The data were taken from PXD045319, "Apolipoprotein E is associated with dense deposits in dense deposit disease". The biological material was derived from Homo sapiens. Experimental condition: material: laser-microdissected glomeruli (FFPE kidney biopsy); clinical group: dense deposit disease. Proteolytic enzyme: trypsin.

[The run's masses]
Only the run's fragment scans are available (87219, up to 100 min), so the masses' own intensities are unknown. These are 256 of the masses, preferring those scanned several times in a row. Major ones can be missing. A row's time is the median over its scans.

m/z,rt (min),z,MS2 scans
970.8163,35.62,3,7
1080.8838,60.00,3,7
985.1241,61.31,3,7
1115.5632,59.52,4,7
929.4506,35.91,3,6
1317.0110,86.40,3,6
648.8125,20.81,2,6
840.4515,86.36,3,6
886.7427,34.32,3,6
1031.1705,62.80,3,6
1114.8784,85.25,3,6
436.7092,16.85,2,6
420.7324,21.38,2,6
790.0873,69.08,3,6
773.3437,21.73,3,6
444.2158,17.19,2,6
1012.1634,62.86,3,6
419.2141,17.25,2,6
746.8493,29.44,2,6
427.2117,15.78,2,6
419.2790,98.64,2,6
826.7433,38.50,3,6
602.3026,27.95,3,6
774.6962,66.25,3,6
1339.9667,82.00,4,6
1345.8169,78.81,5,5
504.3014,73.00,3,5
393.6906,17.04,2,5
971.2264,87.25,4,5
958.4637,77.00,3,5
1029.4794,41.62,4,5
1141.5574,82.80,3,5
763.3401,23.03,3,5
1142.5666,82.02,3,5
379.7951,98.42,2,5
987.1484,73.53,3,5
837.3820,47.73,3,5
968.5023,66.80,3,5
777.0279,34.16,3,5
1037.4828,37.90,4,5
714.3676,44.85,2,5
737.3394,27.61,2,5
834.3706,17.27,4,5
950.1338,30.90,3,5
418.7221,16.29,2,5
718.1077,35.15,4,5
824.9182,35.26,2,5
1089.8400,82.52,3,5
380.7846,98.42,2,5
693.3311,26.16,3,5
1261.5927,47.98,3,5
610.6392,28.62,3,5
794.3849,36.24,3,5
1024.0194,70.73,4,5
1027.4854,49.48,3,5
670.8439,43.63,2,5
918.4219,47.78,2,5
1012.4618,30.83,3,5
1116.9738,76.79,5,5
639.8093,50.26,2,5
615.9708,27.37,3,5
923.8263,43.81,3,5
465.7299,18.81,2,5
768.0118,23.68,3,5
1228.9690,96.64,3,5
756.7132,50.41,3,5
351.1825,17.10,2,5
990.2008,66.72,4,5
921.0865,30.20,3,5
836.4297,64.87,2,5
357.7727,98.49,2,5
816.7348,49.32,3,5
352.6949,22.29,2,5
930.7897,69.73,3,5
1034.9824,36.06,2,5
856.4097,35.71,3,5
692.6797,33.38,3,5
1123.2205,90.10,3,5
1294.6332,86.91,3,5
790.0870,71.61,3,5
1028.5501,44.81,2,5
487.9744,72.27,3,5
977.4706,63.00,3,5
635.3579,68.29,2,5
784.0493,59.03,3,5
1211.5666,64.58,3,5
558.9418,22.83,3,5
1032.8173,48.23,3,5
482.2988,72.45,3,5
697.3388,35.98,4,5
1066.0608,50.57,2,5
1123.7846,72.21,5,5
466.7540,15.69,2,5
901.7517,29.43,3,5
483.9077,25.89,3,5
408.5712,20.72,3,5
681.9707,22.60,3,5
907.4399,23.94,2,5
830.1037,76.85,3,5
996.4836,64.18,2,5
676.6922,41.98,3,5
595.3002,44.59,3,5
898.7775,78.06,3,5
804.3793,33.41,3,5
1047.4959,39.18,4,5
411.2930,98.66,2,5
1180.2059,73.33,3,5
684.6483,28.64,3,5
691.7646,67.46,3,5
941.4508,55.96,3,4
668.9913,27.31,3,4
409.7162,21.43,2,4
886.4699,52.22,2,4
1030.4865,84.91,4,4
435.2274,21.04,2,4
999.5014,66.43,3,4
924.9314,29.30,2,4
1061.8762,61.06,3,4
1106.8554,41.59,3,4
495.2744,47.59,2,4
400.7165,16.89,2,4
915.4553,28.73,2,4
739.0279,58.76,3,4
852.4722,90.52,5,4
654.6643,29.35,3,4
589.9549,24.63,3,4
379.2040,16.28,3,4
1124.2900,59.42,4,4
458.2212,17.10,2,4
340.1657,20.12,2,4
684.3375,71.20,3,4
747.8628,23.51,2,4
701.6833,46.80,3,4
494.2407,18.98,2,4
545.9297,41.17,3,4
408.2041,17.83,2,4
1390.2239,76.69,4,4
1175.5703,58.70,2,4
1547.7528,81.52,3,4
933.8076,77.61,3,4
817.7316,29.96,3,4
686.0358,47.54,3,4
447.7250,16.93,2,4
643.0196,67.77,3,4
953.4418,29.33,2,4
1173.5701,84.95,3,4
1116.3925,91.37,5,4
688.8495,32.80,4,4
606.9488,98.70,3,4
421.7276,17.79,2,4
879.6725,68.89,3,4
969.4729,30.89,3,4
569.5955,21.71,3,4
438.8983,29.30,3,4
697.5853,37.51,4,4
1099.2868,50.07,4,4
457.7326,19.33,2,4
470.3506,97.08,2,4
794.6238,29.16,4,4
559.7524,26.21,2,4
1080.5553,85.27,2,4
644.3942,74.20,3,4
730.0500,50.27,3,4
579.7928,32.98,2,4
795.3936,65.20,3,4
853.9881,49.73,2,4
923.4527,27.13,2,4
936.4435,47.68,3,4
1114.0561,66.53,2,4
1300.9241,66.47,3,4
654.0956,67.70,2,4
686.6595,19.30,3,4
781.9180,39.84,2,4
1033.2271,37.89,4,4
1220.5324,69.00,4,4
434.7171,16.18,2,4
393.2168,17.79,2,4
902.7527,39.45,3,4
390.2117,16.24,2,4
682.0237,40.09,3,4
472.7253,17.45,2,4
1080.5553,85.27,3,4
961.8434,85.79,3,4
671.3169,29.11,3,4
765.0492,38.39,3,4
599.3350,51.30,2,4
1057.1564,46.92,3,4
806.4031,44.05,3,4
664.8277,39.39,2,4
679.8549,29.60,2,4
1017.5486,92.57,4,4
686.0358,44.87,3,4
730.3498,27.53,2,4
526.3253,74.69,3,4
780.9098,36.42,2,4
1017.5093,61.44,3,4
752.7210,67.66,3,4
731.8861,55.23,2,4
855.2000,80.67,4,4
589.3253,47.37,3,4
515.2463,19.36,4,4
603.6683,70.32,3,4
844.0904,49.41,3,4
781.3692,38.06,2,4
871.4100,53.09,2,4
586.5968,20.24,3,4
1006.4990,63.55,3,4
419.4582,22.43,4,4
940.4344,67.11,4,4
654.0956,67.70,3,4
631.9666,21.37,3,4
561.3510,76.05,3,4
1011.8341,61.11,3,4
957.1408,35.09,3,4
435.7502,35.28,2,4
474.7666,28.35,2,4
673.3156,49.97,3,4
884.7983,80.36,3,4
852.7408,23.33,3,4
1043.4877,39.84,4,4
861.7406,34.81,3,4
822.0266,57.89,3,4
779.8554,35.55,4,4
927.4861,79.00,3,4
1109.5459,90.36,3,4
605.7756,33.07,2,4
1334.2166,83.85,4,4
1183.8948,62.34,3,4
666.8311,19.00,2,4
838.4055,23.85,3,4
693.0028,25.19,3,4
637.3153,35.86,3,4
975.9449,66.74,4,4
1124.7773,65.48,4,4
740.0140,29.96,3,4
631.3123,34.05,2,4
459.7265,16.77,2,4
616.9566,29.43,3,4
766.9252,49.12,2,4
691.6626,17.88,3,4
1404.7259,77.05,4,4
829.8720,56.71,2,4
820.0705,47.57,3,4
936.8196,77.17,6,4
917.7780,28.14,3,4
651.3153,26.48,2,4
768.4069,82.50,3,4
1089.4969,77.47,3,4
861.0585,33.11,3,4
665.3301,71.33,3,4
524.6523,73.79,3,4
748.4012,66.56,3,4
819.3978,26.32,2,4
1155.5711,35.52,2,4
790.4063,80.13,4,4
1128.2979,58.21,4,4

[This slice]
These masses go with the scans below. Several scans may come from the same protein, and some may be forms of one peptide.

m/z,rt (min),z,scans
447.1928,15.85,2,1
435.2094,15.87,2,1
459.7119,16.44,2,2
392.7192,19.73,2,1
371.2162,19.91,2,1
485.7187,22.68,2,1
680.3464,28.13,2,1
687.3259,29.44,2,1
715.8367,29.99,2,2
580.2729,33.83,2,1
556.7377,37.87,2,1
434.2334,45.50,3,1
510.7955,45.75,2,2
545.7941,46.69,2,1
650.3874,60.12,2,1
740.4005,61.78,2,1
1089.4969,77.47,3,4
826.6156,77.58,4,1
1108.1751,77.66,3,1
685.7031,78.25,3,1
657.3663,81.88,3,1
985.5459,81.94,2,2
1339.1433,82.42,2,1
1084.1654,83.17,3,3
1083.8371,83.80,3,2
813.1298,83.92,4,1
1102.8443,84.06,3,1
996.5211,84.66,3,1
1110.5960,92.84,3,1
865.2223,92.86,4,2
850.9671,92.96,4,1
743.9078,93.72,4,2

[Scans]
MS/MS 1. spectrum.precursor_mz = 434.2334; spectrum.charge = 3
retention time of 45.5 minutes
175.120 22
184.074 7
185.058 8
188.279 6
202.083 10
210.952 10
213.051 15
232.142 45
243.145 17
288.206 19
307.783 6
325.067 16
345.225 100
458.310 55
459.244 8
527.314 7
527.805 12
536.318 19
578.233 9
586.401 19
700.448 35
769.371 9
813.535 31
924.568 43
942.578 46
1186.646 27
Peaks accounted for: 175.12: y1 +R, 232.14: y2 +G, 345.23: y3 +L, 458.31: y4 +L, 586.40: y5 +K, 700.45: y6 +N, 813.54: y7 +L, 942.58: y8 +E, 536.32: y9^2+ +E, 1186.65: y10 +D, 924.57: y8-H2O, 527.31: y9-H2O^2+, 527.81: y9-NH3^2+, 213.05: b2-NH3, 202.08: a2, 243.15: internal NK
Best candidate: NDEELNKLLGR (99%)
From: Histone H2A type 1-C (H2AC6, Q93077) (or a close relative)

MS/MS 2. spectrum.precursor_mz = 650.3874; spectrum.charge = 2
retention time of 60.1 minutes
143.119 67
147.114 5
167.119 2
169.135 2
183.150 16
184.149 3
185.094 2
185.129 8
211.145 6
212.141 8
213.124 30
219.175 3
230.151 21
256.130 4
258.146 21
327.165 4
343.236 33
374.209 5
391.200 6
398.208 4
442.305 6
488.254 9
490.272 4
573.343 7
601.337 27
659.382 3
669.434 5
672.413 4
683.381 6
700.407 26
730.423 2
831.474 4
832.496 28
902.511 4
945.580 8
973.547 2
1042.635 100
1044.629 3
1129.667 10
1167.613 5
Peaks accounted for: 147.11: y1 +K, 343.24: y3 +PV, 442.31: y4 +V, 669.43: y6 +NL, 832.50: y7 +Y, 945.58: y8 +I, 1042.64: y9 +P, 1129.67: y10 +S, 258.15: b2 +[Carbamidomethyl]-LS, 143.12: a1, 230.15: a2, 183.15: internal PI-CO, 185.09: internal SP, 211.15: internal PI, 374.21: internal PIY, 391.20: internal IYN, 488.25: internal PIYN, 490.27: internal YNLV, 601.34: internal PIYNL, 700.41: internal PIYNLV
Best candidate: [Carbamidomethyl]-LSPIYNLVPVK (85%)
From: Complement component C9 (C9, P02748)

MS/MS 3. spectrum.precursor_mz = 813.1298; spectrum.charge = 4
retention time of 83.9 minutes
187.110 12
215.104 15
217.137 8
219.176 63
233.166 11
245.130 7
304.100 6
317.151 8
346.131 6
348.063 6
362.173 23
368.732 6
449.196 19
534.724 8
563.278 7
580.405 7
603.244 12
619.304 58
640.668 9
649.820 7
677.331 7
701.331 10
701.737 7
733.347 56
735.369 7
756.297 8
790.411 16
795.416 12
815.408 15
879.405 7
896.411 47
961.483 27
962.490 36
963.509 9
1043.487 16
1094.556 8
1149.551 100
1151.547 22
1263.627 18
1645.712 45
Peaks accounted for: 449.20: y3 +C[Carbamidomethyl]NR, 619.30: y5 +GL, 733.35: y6 +N, 896.41: y7 +Y, 1043.49: y8 +F, 1645.71: y13, 677.33: b7, 790.41: b8 +I, 304.10: internal GMD, 603.24: internal PFDNE
Best candidate: TAGYGINILGMDPLSTPFDNEFYNGLC[Carbamidomethyl]NR (90%)
From: Complement component C9 (C9, P02748)

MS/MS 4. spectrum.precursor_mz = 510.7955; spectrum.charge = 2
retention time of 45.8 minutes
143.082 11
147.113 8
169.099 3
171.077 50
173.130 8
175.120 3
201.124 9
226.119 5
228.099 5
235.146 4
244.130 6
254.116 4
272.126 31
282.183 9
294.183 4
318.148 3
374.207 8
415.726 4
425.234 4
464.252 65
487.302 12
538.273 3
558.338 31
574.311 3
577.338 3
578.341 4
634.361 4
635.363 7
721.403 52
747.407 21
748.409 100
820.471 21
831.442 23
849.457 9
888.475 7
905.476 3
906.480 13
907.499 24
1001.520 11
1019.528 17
Peaks accounted for: 175.12: y1 +R, 487.30: y4 +ALQ, 558.34: y5 +A, 721.40: y6 +Y, 820.47: y7 +V, 907.50: y8 +S, 201.12: b2 +LS, 282.18: b3-H2O, 173.13: a2
Best candidate: LSVYAALQR (99%)
From: Plectin (PLEC, Q15149)

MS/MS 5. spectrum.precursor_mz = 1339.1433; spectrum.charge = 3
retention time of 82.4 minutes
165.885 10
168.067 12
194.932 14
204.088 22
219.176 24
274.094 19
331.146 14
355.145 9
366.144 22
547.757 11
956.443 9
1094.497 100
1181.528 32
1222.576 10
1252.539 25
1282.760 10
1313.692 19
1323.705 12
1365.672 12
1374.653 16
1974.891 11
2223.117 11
Peaks accounted for: none
Best candidate: unassigned

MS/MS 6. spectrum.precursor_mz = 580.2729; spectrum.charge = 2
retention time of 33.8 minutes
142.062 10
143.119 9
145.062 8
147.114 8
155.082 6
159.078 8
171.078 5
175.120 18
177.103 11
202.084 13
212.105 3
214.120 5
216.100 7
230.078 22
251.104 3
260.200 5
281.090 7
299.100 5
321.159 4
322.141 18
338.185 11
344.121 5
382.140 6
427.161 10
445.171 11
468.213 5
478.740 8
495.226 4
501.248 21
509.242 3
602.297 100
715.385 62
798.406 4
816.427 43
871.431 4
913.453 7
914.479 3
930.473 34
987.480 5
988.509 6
Peaks accounted for: 175.12: y1 +R, 338.19: y2 +Y, 501.25: y3 +Y, 602.30: y4 +T, 715.39: y5 +L, 816.43: y6 +T, 930.47: y7 +N, 230.08: b2 +[Carbamidomethyl]-DG, 344.12: b3 +N, 445.17: b4 +T, 321.16: y2-NH3, 913.45: y7-NH3, 427.16: b4-H2O, 145.06: a1, 202.08: a2, 216.10: internal NT
Best candidate: [Carbamidomethyl]-DGNTLTYYR (75%)
From: Complement component C9 (C9, P02748), if the peptide is right

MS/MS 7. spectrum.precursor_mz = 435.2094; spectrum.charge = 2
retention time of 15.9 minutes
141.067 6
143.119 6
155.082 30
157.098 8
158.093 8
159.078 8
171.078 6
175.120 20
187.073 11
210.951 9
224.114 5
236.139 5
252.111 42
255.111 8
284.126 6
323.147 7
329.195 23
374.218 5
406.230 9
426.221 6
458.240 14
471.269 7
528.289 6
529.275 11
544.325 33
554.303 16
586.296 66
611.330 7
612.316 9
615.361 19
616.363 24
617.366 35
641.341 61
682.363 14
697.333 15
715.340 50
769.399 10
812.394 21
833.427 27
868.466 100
Peaks accounted for: 175.12: y1 +R, 329.20: y3 +GP, 458.24: y4 +Q[Deamidated], 529.28: y5 +A, 586.30: y6 +G, 715.34: y7 +E, 812.39: y8 +P, 155.08: b2 +GP, 284.13: b3 +E, 158.09: y1-NH3, 697.33: y7-H2O
Best candidate: GPEGAQ[Deamidated]GPR (99%)
From: Collagen alpha-1(II) chain (COL2A1, P02458)

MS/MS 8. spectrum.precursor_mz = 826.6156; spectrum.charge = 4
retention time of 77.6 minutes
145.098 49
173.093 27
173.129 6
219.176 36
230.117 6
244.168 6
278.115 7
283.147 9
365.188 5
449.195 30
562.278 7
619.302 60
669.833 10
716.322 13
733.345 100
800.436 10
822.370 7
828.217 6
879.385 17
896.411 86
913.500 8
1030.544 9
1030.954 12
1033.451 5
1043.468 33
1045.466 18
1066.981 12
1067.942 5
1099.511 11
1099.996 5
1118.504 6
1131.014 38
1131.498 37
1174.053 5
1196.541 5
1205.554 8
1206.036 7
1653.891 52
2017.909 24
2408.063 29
Peaks accounted for: 449.20: y3 +C[Carbamidomethyl]NR, 562.28: y4 +L, 619.30: y5 +G, 733.35: y6 +N, 896.41: y7 +Y, 1043.47: y8 +F, 173.09: b2 +TA, 230.12: b3 +G, 2017.91: b19, 2408.06: b22 +NEF, 716.32: y6-NH3, 879.39: y7-NH3, 145.10: a2, 822.37: prec-NH3^4+, 278.12: internal YN
Best candidate: TAGYGINILGM[Oxidation]DPLSTPFDNEFYNGLC[Carbamidomethyl]NR + a calcium ion in place of two protons (+37.947 Da) (site open) (20%); TAGYGINILGMDP[Oxidation]LSTPFDNEFYNGLC[Carbamidomethyl]NR with a calcium ion in place of two protons (+37.947 Da); the site is not settled (10%); TAGYGINILGMDPLSTP[Oxidation]FDNEFYNGLC[Carbamidomethyl]NR and a calcium ion in place of two protons (+37.947 Da), position not fixed by the fragments (10%)
The doubt is over which residue is modified.
From: Complement component C9 (C9, P02748), if the peptide is right

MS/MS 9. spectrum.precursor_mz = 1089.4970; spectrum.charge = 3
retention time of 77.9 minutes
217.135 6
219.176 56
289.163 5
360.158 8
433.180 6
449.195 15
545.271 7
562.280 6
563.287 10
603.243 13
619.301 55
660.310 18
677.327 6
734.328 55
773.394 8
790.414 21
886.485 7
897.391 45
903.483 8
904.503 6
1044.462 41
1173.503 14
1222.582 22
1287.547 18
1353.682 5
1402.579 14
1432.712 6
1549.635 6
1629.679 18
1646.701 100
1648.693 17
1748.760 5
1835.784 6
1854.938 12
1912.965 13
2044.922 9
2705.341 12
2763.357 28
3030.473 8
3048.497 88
Compared with scan 3, this peptide measures about 16.98 Da heavier. Recurring here: scan 3's b7, b8, y3 and y5.
Peaks accounted for: 289.16: y2 +NR, 449.20: y3 +C[Carbamidomethyl], 562.28: y4 +L, 619.30: y5 +G, 734.33: y6 +N[Deamidated], 897.39: y7 +Y, 1044.46: y8 +F, 1173.50: y9 +E, 1287.55: y10 +N, 1402.58: y11 +D, 1549.64: y12 +F, 1646.70: y13 +P, 2044.92: y17, 563.29: b6, 677.33: b7 +N, 790.41: b8 +I, 1222.58: b12, 1432.71: b14 +PL, 1629.68: y13-NH3, 545.27: b6-H2O, 360.16: internal PFD, 433.18: internal LGM[Oxidation]D, 603.24: internal PFDNE
Best candidate: TAGYGINILGM[Oxidation]DPLSTPFDNEFYN[Deamidated]GLC[Carbamidomethyl]NR (98%)
From: Complement component C9 (C9, P02748)

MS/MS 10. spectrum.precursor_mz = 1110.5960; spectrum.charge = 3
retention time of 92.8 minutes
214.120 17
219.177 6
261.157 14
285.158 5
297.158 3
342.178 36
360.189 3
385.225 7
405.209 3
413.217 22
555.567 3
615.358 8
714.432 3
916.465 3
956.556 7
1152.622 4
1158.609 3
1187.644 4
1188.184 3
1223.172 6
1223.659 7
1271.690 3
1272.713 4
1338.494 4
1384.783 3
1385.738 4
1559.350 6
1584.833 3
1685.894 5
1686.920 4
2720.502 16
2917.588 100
Peaks accounted for: 261.16: y2 +NK, 916.47: y9, 1271.69: y12 +LEL, 1584.83: y15 +AEI, 1685.89: y16 +T, 1187.64: y22^2+, 1223.17: y23^2+ +A, 2917.59: y27, 214.12: b2 +[Carbamidomethyl]-VG, 285.16: b3 +A, 342.18: b4 +G, 413.22: b5 +A, 385.23: a5, 297.16: internal AGAP, 615.36: internal PVYLAA
Best candidate: [Carbamidomethyl]-VGAGAPVYLAAVLEYLTAEILELAGNAARDNK (40%)
From: Histone H2A type 1-C (H2AC6, Q93077) (or a close relative), if the peptide is right

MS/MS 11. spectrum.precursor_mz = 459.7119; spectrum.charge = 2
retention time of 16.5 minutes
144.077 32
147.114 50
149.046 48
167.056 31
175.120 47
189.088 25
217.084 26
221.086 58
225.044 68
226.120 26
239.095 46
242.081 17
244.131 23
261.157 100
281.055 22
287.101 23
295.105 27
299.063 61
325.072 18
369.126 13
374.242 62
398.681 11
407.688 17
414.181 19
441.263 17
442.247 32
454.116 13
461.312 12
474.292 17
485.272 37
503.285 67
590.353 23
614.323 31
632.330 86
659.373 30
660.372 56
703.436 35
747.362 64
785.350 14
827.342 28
Peaks accounted for: 147.11: y1 +K, 261.16: y2 +N, 374.24: y3 +L, 503.29: y4 +E, 632.33: y5 +E, 747.36: y6 +D, 287.10: b2 +[Carbamidomethyl]-ND, 244.13: y2-NH3, 485.27: y4-H2O, 614.32: y5-H2O, 144.08: a1
Best candidate: [Carbamidomethyl]-NDEELNK (90%)
From: Histone H2A type 1-C (H2AC6, Q93077) (or a close relative)

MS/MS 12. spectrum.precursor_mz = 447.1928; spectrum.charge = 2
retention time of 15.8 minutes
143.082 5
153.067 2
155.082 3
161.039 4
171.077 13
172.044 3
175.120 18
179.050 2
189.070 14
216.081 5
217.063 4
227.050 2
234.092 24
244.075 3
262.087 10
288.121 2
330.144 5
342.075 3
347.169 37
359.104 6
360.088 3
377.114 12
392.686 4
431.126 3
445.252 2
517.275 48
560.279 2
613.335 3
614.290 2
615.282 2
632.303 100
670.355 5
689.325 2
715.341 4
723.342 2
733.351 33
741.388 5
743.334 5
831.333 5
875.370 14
Peaks accounted for: 175.12: y1 +R, 347.17: y3 +GD, 517.28: y5 +AV, 632.30: y6 +D, 733.35: y7 +T, 262.09: b2 +C[Carbamidomethyl]T, 377.11: b3 +D, 330.14: y3-NH3, 614.29: y6-H2O, 615.28: y6-NH3, 715.34: y7-H2O, 244.08: b2-H2O, 359.10: b3-H2O, 234.09: a2, 288.12: internal TDA
Best candidate: C[Carbamidomethyl]TDAVGDR (99%)
From: Complement component C9 (C9, P02748)

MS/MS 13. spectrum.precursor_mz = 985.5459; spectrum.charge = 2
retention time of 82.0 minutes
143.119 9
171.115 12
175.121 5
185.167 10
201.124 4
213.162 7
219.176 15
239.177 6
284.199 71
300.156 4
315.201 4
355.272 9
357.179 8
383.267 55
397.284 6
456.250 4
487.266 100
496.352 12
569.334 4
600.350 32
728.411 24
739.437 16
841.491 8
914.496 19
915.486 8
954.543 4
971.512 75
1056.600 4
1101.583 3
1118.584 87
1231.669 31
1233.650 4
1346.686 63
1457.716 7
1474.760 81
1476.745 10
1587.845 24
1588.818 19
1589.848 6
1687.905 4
Peaks accounted for: 175.12: y1 +R, 487.27: y4 +PNT, 600.35: y5 +L, 728.41: y6 +Q, 914.50: y7 +W, 971.51: y8 +G, 1118.58: y9 +F, 1231.67: y10 +I, 1346.69: y11 +D, 1474.76: y12 +Q, 1587.85: y13 +I, 171.12: b2 +AV, 284.20: b3 +I, 383.27: b4 +V, 496.35: b5 +I, 739.44: b7 +QD, 1056.60: b10 +IFG, 1457.72: y12-NH3, 143.12: a2, 355.27: a4, 185.17: internal VI-CO, 213.16: internal VI, 357.18: internal IQD, 456.25: internal VIQD
Best candidate: AVIVIQDIFGWQLPNTR (99%)
From: Carboxymethylenebutenolidase homolog (CMBL, Q96DG6)

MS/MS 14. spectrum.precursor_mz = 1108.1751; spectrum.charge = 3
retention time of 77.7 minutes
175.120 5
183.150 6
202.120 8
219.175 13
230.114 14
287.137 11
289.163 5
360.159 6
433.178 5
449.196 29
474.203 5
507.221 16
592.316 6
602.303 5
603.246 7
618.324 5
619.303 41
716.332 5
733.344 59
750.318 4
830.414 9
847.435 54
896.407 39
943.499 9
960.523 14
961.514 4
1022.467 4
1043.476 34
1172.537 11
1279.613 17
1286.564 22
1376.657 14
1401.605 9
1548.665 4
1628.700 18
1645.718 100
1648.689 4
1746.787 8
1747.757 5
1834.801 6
Compared with scan 9, the neutral mass is about 56.03 Da heavier. Shared peaks include scan 9's y2, y3 and y5.
Peaks accounted for: 175.12: y1 +R, 289.16: y2 +N, 449.20: y3 +C[Carbamidomethyl], 619.30: y5 +GL, 733.34: y6 +N, 896.41: y7 +Y, 1043.48: y8 +F, 1172.54: y9 +E, 1286.56: y10 +N, 1401.61: y11 +D, 1548.67: y12 +F, 1645.72: y13 +P, 1022.47: y17^2+, 230.11: b2 +[Carbamidomethyl]-TA, 287.14: b3 +G, 507.22: b5 +YG, 847.44: b8 +INI, 960.52: b9 +L, 1279.61: b12 +GM[Oxidation]D, 1376.66: b13 +P, 1628.70: y13-NH3, 602.30: b6-H2O, 716.33: b7-H2O, 830.41: b8-NH3, 943.50: b9-NH3, 202.12: a2, 360.16: internal PFD, 433.18: internal LGM[Oxidation]D, 474.20: internal PFDN, 603.25: internal PFDNE, 750.32: internal PFDNEF
Best candidate: [Carbamidomethyl]-TAGYGINILGM[Oxidation]DPLSTPFDNEFYNGLC[Carbamidomethyl]NR (60%)
From: Complement component C9 (C9, P02748), if the peptide is right

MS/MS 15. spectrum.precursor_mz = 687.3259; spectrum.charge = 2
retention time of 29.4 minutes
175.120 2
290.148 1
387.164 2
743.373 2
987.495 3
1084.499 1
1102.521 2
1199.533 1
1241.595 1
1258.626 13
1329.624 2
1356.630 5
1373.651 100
Peaks accounted for: 175.12: y1 +R, 987.50: y8, 1102.52: y9 +D, 1258.63: y10 +R, 387.16: b3 +DRD, 1199.53: b10, 1241.60: y10-NH3, 1373.65: prec
Best candidate: DRDGNTLTYYR (90%)
From: Complement component C9 (C9, P02748)

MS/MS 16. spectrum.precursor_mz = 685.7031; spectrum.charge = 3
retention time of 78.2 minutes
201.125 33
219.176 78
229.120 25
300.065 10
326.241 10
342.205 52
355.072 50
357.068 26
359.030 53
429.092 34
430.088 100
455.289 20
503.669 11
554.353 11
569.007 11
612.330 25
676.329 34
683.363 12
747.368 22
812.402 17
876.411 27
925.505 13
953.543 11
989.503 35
Peaks accounted for: 676.33: y5, 747.37: y6 +A, 876.41: y7 +E, 989.50: y8 +I, 229.12: b2 +DI, 342.21: b3 +L, 455.29: b4 +I, 554.35: b5 +V, 953.54: b9, 612.33: y5-CH4SO, 683.36: y6-CH4SO, 201.13: a2
Best candidate: DILIVVGNEIIEAPM[Oxidation]AWR (99%)
From: Glycine amidinotransferase, mitochondrial (GATM, P50440)

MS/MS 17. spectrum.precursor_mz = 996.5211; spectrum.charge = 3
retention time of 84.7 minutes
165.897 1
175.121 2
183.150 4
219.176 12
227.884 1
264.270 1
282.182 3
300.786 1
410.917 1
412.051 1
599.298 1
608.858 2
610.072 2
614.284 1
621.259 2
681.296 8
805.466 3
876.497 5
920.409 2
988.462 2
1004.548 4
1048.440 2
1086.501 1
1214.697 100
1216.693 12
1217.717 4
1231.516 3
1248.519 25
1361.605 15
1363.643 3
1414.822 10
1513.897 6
Peaks accounted for: 175.12: y1 +R, 805.47: y7, 876.50: y8 +A, 1004.55: y9 +Q, 1214.70: y11 +PL, 1414.82: y13 +SI, 1513.90: y14 +V, 1048.44: b10, 1248.52: b12 +AE, 1361.61: b13 +L
Best candidate: AQNQGEGAYEAELIVSIPLQADFIGVVR (90%)
From: Integrin alpha-V (ITGAV, P06756)

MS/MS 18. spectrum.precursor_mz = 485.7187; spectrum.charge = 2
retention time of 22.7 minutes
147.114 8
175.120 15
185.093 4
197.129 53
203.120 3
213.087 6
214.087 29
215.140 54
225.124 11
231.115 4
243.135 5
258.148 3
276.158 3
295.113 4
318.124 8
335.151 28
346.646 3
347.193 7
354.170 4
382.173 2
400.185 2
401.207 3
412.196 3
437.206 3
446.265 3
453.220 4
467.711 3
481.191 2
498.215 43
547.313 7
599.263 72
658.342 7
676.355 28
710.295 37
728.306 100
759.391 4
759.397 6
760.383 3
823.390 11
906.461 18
Peaks accounted for: 175.12: y1 +R, 335.15: y2 +C[Carbamidomethyl], 498.22: y3 +Y, 599.26: y4 +T, 728.31: y5 +E, 243.14: b2 +EI, 318.12: y2-NH3, 481.19: y3-NH3, 710.30: y5-H2O, 412.20: y6-H2O^2+, 225.12: b2-H2O, 354.17: b3-H2O, 215.14: a2
Best candidate: EIETYC[Carbamidomethyl]R (99%)
From: Keratin, type I cytoskeletal 28 (KRT28, Q7Z3Y7) (or a close relative), a common contaminant
Probable second peptide in the scan: FM[Oxidation]ETVAEK, charge 2, m/z 485.73; its peaks: 147.11: y1, 276.16: y2, 295.11: b2, 347.19: y3, 446.27: y4, 547.31: y5, 676.36: y6, 823.39: y7

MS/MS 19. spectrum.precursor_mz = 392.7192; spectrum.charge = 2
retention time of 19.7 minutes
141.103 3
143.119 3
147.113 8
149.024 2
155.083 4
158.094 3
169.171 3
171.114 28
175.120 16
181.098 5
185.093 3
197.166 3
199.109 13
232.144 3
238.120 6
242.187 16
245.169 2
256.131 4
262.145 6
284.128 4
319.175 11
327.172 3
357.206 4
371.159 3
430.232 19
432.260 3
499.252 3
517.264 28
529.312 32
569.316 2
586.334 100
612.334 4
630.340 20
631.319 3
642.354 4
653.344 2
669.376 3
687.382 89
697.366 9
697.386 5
Peaks accounted for: 147.11: y1 +K, 432.26: y3 +RE, 529.31: y4 +P, 586.33: y5 +G, 199.11: b2 +TP, 256.13: b3 +G, 181.10: b2-H2O, 238.12: b3-H2O, 171.11: a2, 155.08: internal PG
Best candidate: TPGPREK (40%); PTGPREK (40%)
Two adjacent residues could be the other way round.
From: Zinc finger protein 469 (ZNF469, Q96JG9), if the peptide is right

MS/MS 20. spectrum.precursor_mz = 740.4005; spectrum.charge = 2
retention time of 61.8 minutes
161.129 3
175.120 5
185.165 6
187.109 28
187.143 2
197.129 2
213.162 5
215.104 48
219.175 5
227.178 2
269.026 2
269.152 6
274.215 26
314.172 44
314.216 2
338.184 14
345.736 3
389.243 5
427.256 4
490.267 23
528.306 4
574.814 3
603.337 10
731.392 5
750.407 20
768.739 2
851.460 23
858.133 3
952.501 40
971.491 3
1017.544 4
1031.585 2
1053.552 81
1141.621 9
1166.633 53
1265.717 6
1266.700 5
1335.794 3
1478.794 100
Peaks accounted for: none
Best candidate: no peptide assigned

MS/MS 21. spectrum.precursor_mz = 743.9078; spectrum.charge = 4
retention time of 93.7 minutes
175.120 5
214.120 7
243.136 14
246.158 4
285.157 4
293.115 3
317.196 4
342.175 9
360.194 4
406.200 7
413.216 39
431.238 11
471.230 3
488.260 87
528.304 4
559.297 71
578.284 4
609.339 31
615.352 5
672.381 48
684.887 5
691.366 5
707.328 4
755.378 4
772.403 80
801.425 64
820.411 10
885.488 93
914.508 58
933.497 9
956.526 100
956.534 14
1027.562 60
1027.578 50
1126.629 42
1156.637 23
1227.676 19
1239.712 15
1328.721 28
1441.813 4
Peaks accounted for: 175.12: y1 +R, 246.16: y2 +A, 317.20: y3 +A, 431.24: y4 +N, 488.26: y5 +G, 559.30: y6 +A, 672.38: y7 +L, 801.43: y8 +E, 914.51: y9 +L, 1156.64: y11 +EI, 1227.68: y12 +A, 1328.72: y13 +T, 1441.81: y14 +L, 214.12: b2 +[Carbamidomethyl]-VG, 285.16: b3 +A, 342.18: b4 +G, 413.22: b5 +A, 609.34: b7 +PV, 772.40: b8 +Y, 885.49: b9 +L, 956.53: b10 +A, 1027.56: b11 +A, 1126.63: b12 +V, 1239.71: b13 +L, 471.23: y5-NH3, 243.14: internal LE, 293.12: internal EY, 360.19: internal PVY, 406.20: internal LEY, 615.35: internal PVYLAA
Best candidate: [Carbamidomethyl]-VGAGAPVYLAAVLEYLTAEILELAGNAAR (75%)
From: Histone H2A type 1-C (H2AC6, Q93077) (or a close relative), if the peptide is right

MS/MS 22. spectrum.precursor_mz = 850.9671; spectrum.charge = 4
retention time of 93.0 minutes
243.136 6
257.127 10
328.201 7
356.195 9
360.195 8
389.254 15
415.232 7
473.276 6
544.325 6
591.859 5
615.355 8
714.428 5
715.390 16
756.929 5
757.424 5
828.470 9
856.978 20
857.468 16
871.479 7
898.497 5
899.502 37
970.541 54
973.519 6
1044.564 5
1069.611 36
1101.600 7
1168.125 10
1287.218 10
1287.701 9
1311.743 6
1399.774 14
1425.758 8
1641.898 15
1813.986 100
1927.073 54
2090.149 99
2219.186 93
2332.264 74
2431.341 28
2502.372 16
Peaks accounted for: 389.25: y3 +NKK, 973.52: y9, 1044.56: y10 +A, 1399.77: y13 +LEL, 756.93: y14^2+ +I, 1641.90: y15 +E, 856.98: y16^2+ +A, 1813.99: y17 +T, 1927.07: y18 +L, 2090.15: y19 +Y, 2219.19: y20 +E, 2332.26: y21 +L, 2431.34: y22 +V, 2502.37: y23 +A, 1287.22: y24^2+ +A, 356.20: b5, 715.39: b8 +PVY, 828.47: b9 +L, 899.50: b10 +A, 970.54: b11 +A, 1069.61: b12 +V, 1311.74: b14 +LE, 898.50: y8-H2O, 1101.60: y20-NH3^2+, 328.20: a5, 243.14: internal LE, 257.13: internal NAA, 360.20: internal PVY, 473.28: internal PVYL, 615.36: internal PVYLAA, 757.42: y14^2+ 13C
Best candidate: VGAGAPVYLAAVLEYLTAEILELAGNAARDNKK (99%)
From: Histone H2A type 1-C (H2AC6, Q93077) (or a close relative)

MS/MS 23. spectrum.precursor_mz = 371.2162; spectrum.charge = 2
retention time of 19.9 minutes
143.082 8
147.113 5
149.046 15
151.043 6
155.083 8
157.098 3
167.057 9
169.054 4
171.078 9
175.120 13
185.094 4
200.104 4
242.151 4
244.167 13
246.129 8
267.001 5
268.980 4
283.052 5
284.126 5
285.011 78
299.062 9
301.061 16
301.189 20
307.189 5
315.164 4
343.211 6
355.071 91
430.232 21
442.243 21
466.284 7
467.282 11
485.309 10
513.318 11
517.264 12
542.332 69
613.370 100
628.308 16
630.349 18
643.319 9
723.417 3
Peaks accounted for: 147.11: y1 +K, 244.17: y2 +P, 301.19: y3 +G, 485.31: y5 +IA, 542.33: y6 +G, 613.37: y7 +A, 307.19: y7^2+, 200.10: b3 +GAA, 242.15: internal AGI
Best candidate: GAAGIAGPK (99%)
From: Collagen alpha-1(II) chain (COL2A1, P02458)

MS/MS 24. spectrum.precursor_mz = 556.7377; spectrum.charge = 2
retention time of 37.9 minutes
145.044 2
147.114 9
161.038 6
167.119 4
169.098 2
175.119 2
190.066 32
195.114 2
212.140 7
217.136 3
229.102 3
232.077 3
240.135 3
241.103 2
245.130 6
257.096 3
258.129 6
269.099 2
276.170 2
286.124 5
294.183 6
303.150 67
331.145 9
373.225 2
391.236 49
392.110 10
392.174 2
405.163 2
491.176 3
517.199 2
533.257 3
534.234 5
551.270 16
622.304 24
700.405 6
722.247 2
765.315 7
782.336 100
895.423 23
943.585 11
Peaks accounted for: 147.11: y1 +K, 294.18: y2 +F, 391.24: y3 +P, 551.27: y4 +C[Carbamidomethyl], 622.30: y5 +A, 782.34: y6 +C[Carbamidomethyl], 895.42: y7 +L, 331.15: b2 +[Carbamidomethyl]-C[Carbamidomethyl]L, 491.18: b3 +C[Carbamidomethyl], 722.25: b5 +AC[Carbamidomethyl], 373.23: y3-H2O, 533.26: y4-H2O, 765.32: y6-NH3, 190.07: a1, 303.15: a2, 217.14: internal PF-CO, 232.08: internal C[Carbamidomethyl]A, 245.13: internal PF, 392.11: internal C[Carbamidomethyl]AC[Carbamidomethyl], 405.16: internal C[Carbamidomethyl]PF
Best candidate: [Carbamidomethyl]-C[Carbamidomethyl]LC[Carbamidomethyl]AC[Carbamidomethyl]PFK (75%)
From: Complement component C9 (C9, P02748), if the peptide is right

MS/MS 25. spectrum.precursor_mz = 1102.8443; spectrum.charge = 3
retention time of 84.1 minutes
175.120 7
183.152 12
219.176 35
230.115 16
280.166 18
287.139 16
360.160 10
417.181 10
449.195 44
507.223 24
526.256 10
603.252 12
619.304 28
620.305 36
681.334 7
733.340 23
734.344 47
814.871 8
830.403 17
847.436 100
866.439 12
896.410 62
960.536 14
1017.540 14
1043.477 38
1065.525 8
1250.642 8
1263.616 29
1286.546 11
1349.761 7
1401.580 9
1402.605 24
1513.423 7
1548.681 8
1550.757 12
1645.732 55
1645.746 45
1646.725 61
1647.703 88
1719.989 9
Against scan 3, this peptide measures about 57.02 Da heavier. Shared peaks include that scan's y3, y5, y6, y7, y8 and y13. Shifted by that mass: that scan's b7 to 734.34, b8 to 847.44.
Peaks accounted for: 175.12: y1 +R, 449.20: y3 +C[Carbamidomethyl]N, 619.30: y5 +GL, 733.34: y6 +N, 896.41: y7 +Y, 1043.48: y8 +F, 1286.55: y10 +NE, 1401.58: y11 +D, 1548.68: y12 +F, 1645.73: y13 +P, 230.12: b2 +[Carbamidomethyl]-TA, 287.14: b3 +G, 507.22: b5 +YG, 620.31: b6 +I, 734.34: b7 +N, 847.44: b8 +I, 960.54: b9 +L, 1017.54: b10 +G, 1263.62: b12 +MD, 830.40: b8-NH3, 360.16: internal PFD, 417.18: internal LGMD, 1646.73: y13 13C
Best candidate: [Carbamidomethyl]-TAGYGINILGMDPLSTPFDNEFYNGLC[Carbamidomethyl]NR (70%)
From: Complement component C9 (C9, P02748), if the peptide is right

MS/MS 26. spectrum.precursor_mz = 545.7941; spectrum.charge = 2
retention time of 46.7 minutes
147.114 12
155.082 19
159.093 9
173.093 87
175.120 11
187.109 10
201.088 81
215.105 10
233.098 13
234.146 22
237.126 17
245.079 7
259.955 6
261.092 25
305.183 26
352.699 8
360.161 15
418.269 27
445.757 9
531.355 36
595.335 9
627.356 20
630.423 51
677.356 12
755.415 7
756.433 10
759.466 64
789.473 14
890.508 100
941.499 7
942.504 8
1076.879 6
Peaks accounted for: 147.11: y1 +K, 234.15: y2 +S, 305.18: y3 +A, 418.27: y4 +L, 531.36: y5 +L, 630.42: y6 +V, 759.47: y7 +E, 890.51: y8 +M, 445.76: y8^2+, 201.09: b2 +AE, 173.09: a2, 233.10: internal EM-CO, 261.09: internal EM, 360.16: internal MEV
Best candidate: AEMEVLLASK (99%)
From: Plectin (PLEC, Q15149)

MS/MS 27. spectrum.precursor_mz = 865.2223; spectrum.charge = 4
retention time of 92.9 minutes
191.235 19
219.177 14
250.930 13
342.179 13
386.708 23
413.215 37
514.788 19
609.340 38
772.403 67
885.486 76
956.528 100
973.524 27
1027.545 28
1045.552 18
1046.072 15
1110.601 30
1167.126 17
Peaks accounted for: 973.52: y9, 342.18: b4, 413.22: b5 +A, 609.34: b7 +PV, 772.40: b8 +Y, 885.49: b9 +L, 956.53: b10 +A
Best candidate: [Carbamidomethyl]-VGAGAPVYLAAVLEYLTAEILELAGNAARDNKK (40%)
From: Histone H2A type 1-C (H2AC6, Q93077) (or a close relative), if the peptide is right

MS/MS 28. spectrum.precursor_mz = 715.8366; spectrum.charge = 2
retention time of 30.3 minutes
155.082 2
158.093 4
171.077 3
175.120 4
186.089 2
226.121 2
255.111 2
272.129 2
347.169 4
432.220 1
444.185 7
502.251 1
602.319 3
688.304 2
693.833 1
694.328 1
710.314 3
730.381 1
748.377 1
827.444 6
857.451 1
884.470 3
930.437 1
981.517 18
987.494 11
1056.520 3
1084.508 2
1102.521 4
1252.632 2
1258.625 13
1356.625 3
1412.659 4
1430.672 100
Relative to scan 15, this peptide measures about 57.02 Da heavier. Recurring here: that scan's y1, y8, y9 and y10. Moved by the same mass: scan 15's b3 to 444.19.
Peaks accounted for: 175.12: y1 +R, 987.49: y8, 1102.52: y9 +D, 1258.63: y10 +R, 444.19: b3 +[Carbamidomethyl]-DRD, 930.44: b8, 158.09: y1-NH3, 1084.51: y9-H2O, 1430.67: prec
Best candidate: [Carbamidomethyl]-DRDGNTLTYYR (80%)
From: Complement component C9 (C9, P02748), if the peptide is right

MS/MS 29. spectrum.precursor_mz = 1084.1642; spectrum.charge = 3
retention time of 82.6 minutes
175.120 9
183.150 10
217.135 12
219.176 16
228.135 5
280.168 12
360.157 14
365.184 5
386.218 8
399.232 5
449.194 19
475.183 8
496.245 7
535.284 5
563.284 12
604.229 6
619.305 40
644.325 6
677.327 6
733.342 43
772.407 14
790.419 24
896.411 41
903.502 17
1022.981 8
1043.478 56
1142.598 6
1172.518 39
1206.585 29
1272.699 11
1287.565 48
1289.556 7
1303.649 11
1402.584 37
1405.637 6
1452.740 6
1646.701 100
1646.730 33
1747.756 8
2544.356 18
Against scan 3, the neutral mass is about 0.98 Da heavier. The peaks in common include that scan's b7, b8, y3, y5, y6, y7 and y8. Shifted by that mass: scan 3's y13 to 1646.70.
Peaks accounted for: 175.12: y1 +R, 449.19: y3 +C[Carbamidomethyl]N, 619.31: y5 +GL, 733.34: y6 +N, 896.41: y7 +Y, 1043.48: y8 +F, 1172.52: y9 +E, 1287.57: y10 +N[Deamidated], 1402.58: y11 +D, 1646.70: y13 +PF, 1747.76: y14 +T, 1022.98: y17^2+ +PLS, 563.28: b6, 677.33: b7 +N, 790.42: b8 +I, 903.50: b9 +L, 1206.59: b12 +GMD, 1303.65: b13 +P, 772.41: b8-H2O, 228.14: internal IN, 360.16: internal PFD, 475.18: internal PFDN[Deamidated], 604.23: internal PFDN[Deamidated]E
Best candidate: TAGYGINILGMDPLSTPFDN[Deamidated]EFYNGLC[Carbamidomethyl]NR (99%)
From: Complement component C9 (C9, P02748)

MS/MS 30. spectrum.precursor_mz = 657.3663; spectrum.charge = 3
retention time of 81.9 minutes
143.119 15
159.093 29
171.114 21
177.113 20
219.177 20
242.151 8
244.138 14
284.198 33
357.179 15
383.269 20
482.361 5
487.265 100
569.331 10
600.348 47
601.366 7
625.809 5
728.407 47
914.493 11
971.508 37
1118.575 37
Same neutral mass as scan 13, at another charge and at about the same time. Recurring here: that scan's b3, b4, y4, y5, y6, y7, y8 and y9.
Peaks accounted for: 487.27: y4, 244.14: y4^2+, 600.35: y5 +L, 728.41: y6 +Q, 914.49: y7 +W, 971.51: y8 +G, 1118.58: y9 +F, 171.11: b2 +AV, 284.20: b3 +I, 383.27: b4 +V, 143.12: a2, 242.15: internal IQ, 357.18: internal IQD, 159.09: Imm-W
Best candidate: AVIVIQDIFGWQLPNTR (99%)
From: Carboxymethylenebutenolidase homolog (CMBL, Q96DG6)

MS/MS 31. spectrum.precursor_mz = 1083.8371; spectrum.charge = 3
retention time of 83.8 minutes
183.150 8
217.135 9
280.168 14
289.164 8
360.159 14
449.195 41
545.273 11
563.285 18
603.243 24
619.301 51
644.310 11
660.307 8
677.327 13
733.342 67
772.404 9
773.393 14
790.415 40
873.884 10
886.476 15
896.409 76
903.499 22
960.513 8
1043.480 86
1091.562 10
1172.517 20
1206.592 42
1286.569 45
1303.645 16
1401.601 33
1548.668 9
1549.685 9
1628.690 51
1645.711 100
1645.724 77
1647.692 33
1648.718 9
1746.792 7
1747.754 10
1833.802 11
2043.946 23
The same neutral mass as scan 3, in a different charge state and at about the same time. Shared peaks include that scan's b7, b8, y3, y5, y6, y7, y8 and y13.
Peaks accounted for: 289.16: y2 +NR, 449.20: y3 +C[Carbamidomethyl], 619.30: y5 +GL, 733.34: y6 +N, 896.41: y7 +Y, 1043.48: y8 +F, 1172.52: y9 +E, 1286.57: y10 +N, 1401.60: y11 +D, 1548.67: y12 +F, 1645.71: y13 +P, 873.88: y14^2+ +T, 1833.80: y15 +S, 2043.95: y17 +PL, 563.29: b6, 677.33: b7 +N, 790.42: b8 +I, 903.50: b9 +L, 960.51: b10 +G, 1091.56: b11 +M, 1206.59: b12 +D, 1303.65: b13 +P, 1628.69: y13-NH3, 545.27: b6-H2O, 660.31: b7-NH3, 772.40: b8-H2O, 773.39: b8-NH3, 886.48: b9-NH3, 360.16: internal PFD, 603.24: internal PFDNE
Best candidate: TAGYGINILGMDPLSTPFDNEFYNGLC[Carbamidomethyl]NR (99%)
From: Complement component C9 (C9, P02748)

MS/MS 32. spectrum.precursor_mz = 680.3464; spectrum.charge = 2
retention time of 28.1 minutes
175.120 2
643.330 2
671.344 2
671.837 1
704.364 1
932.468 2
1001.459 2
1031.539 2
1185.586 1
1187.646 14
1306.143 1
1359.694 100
Peaks accounted for: 175.12: y1 +R, 704.36: y6, 932.47: y8 +VE, 1031.54: y9 +V, 1187.65: y10 +R, 1001.46: b8, 1185.59: b10 +LA, 671.34: prec-H2O^2+, 671.84: prec-NH3^2+, 1359.69: prec
Best candidate: [Carbamidomethyl]-DRVVEESELAR (80%); D[Carbamidomethyl]RVVEESELAR (5%)
The doubt is over which residue is modified.
From: Complement component C9 (C9, P02748)

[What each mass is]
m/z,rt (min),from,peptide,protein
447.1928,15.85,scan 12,C[Carbamidomethyl]TDAVGDR,C9
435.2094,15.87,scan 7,GPEGAQ[Deamidated]GPR,COL2A1
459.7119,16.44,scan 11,[Carbamidomethyl]-NDEELNK,H2AC6 (or a close relative)
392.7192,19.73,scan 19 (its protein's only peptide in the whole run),TPGPREK (only a guess),"ZNF469, if the peptide is right (rests on one peptide)"
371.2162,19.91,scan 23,GAAGIAGPK,COL2A1
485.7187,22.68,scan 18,EIETYC[Carbamidomethyl]R,"KRT28 (or a close relative), a contaminant"
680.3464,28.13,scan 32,[Carbamidomethyl]-DRVVEESELAR (site uncertain),C9
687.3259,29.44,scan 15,DRDGNTLTYYR,C9
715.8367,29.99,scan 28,[Carbamidomethyl]-DRDGNTLTYYR (uncertain),"C9, if the peptide is right"
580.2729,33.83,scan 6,[Carbamidomethyl]-DGNTLTYYR (uncertain),"C9, if the peptide is right"
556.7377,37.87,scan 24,[Carbamidomethyl]-C[Carbamidomethyl]LC[Carbamidomethyl]AC[Carbamidomethyl]PFK (uncertain),"C9, if the peptide is right"
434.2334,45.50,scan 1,NDEELNKLLGR,H2AC6 (or a close relative)
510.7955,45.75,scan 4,LSVYAALQR,PLEC
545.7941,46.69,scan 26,AEMEVLLASK,PLEC
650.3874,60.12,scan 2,[Carbamidomethyl]-LSPIYNLVPVK,C9
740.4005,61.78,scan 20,no label,-
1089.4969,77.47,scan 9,TAGYGINILGM[Oxidation]DPLSTPFDNEFYN[Deamidated]GLC[Carbamidomethyl]NR,C9
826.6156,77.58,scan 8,TAGYGINILGM[Oxidation]DPLSTPFDNEFYNGLC[Carbamidomethyl]NR with a calcium ion in place of two protons (+37.947 Da) (unlocalised) (only a guess),"C9, if the peptide is right"
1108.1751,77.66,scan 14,[Carbamidomethyl]-TAGYGINILGM[Oxidation]DPLSTPFDNEFYNGLC[Carbamidomethyl]NR (uncertain),"C9, if the peptide is right"
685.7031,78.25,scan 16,DILIVVGNEIIEAPM[Oxidation]AWR,GATM
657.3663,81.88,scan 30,AVIVIQDIFGWQLPNTR,CMBL
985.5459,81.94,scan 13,AVIVIQDIFGWQLPNTR,CMBL
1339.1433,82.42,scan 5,no label,-
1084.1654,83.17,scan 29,TAGYGINILGMDPLSTPFDN[Deamidated]EFYNGLC[Carbamidomethyl]NR,C9
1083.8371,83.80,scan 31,TAGYGINILGMDPLSTPFDNEFYNGLC[Carbamidomethyl]NR,C9
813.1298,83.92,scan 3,TAGYGINILGMDPLSTPFDNEFYNGLC[Carbamidomethyl]NR,C9
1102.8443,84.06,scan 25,[Carbamidomethyl]-TAGYGINILGMDPLSTPFDNEFYNGLC[Carbamidomethyl]NR (uncertain),"C9, if the peptide is right"
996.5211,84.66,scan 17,AQNQGEGAYEAELIVSIPLQADFIGVVR,ITGAV
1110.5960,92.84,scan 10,[Carbamidomethyl]-VGAGAPVYLAAVLEYLTAEILELAGNAARDNK (only a guess),"H2AC6 (or a close relative), if the peptide is right"
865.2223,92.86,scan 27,[Carbamidomethyl]-VGAGAPVYLAAVLEYLTAEILELAGNAARDNKK (only a guess),"H2AC6 (or a close relative), if the peptide is right"
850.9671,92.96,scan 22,VGAGAPVYLAAVLEYLTAEILELAGNAARDNKK,H2AC6 (or a close relative)
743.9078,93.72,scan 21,[Carbamidomethyl]-VGAGAPVYLAAVLEYLTAEILELAGNAAR (uncertain),"H2AC6 (or a close relative), if the peptide is right"

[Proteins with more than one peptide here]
- Scans 1, 11 and 22: 3 peptides of Histone H2A type 1-C (H2AC6, Q93077). These scans cover residues 44-76 and 90-100 of its 130 residues. Each could also come from a close relative. Scans 10, 21 and 27 may belong here too.
- Scans 2, 3, 9, 12, 15, 29, 31 and 32: 5 peptides of Complement component C9 (C9, P02748). These scans cover residues 78-85, 144-194 and 473-483 of its 559 residues. Scans 6, 8, 14, 24, 25 and 28 may belong here too.
- Scans 4 and 26: 2 peptides of Plectin (PLEC, Q15149). These scans cover residues 1899-1908 and 2847-2855 of its 4684 residues.
- Scans 7 and 23: 2 peptides of Collagen alpha-1(II) chain (COL2A1, P02458). These scans cover residues 384-392 and 756-764 of its 1487 residues.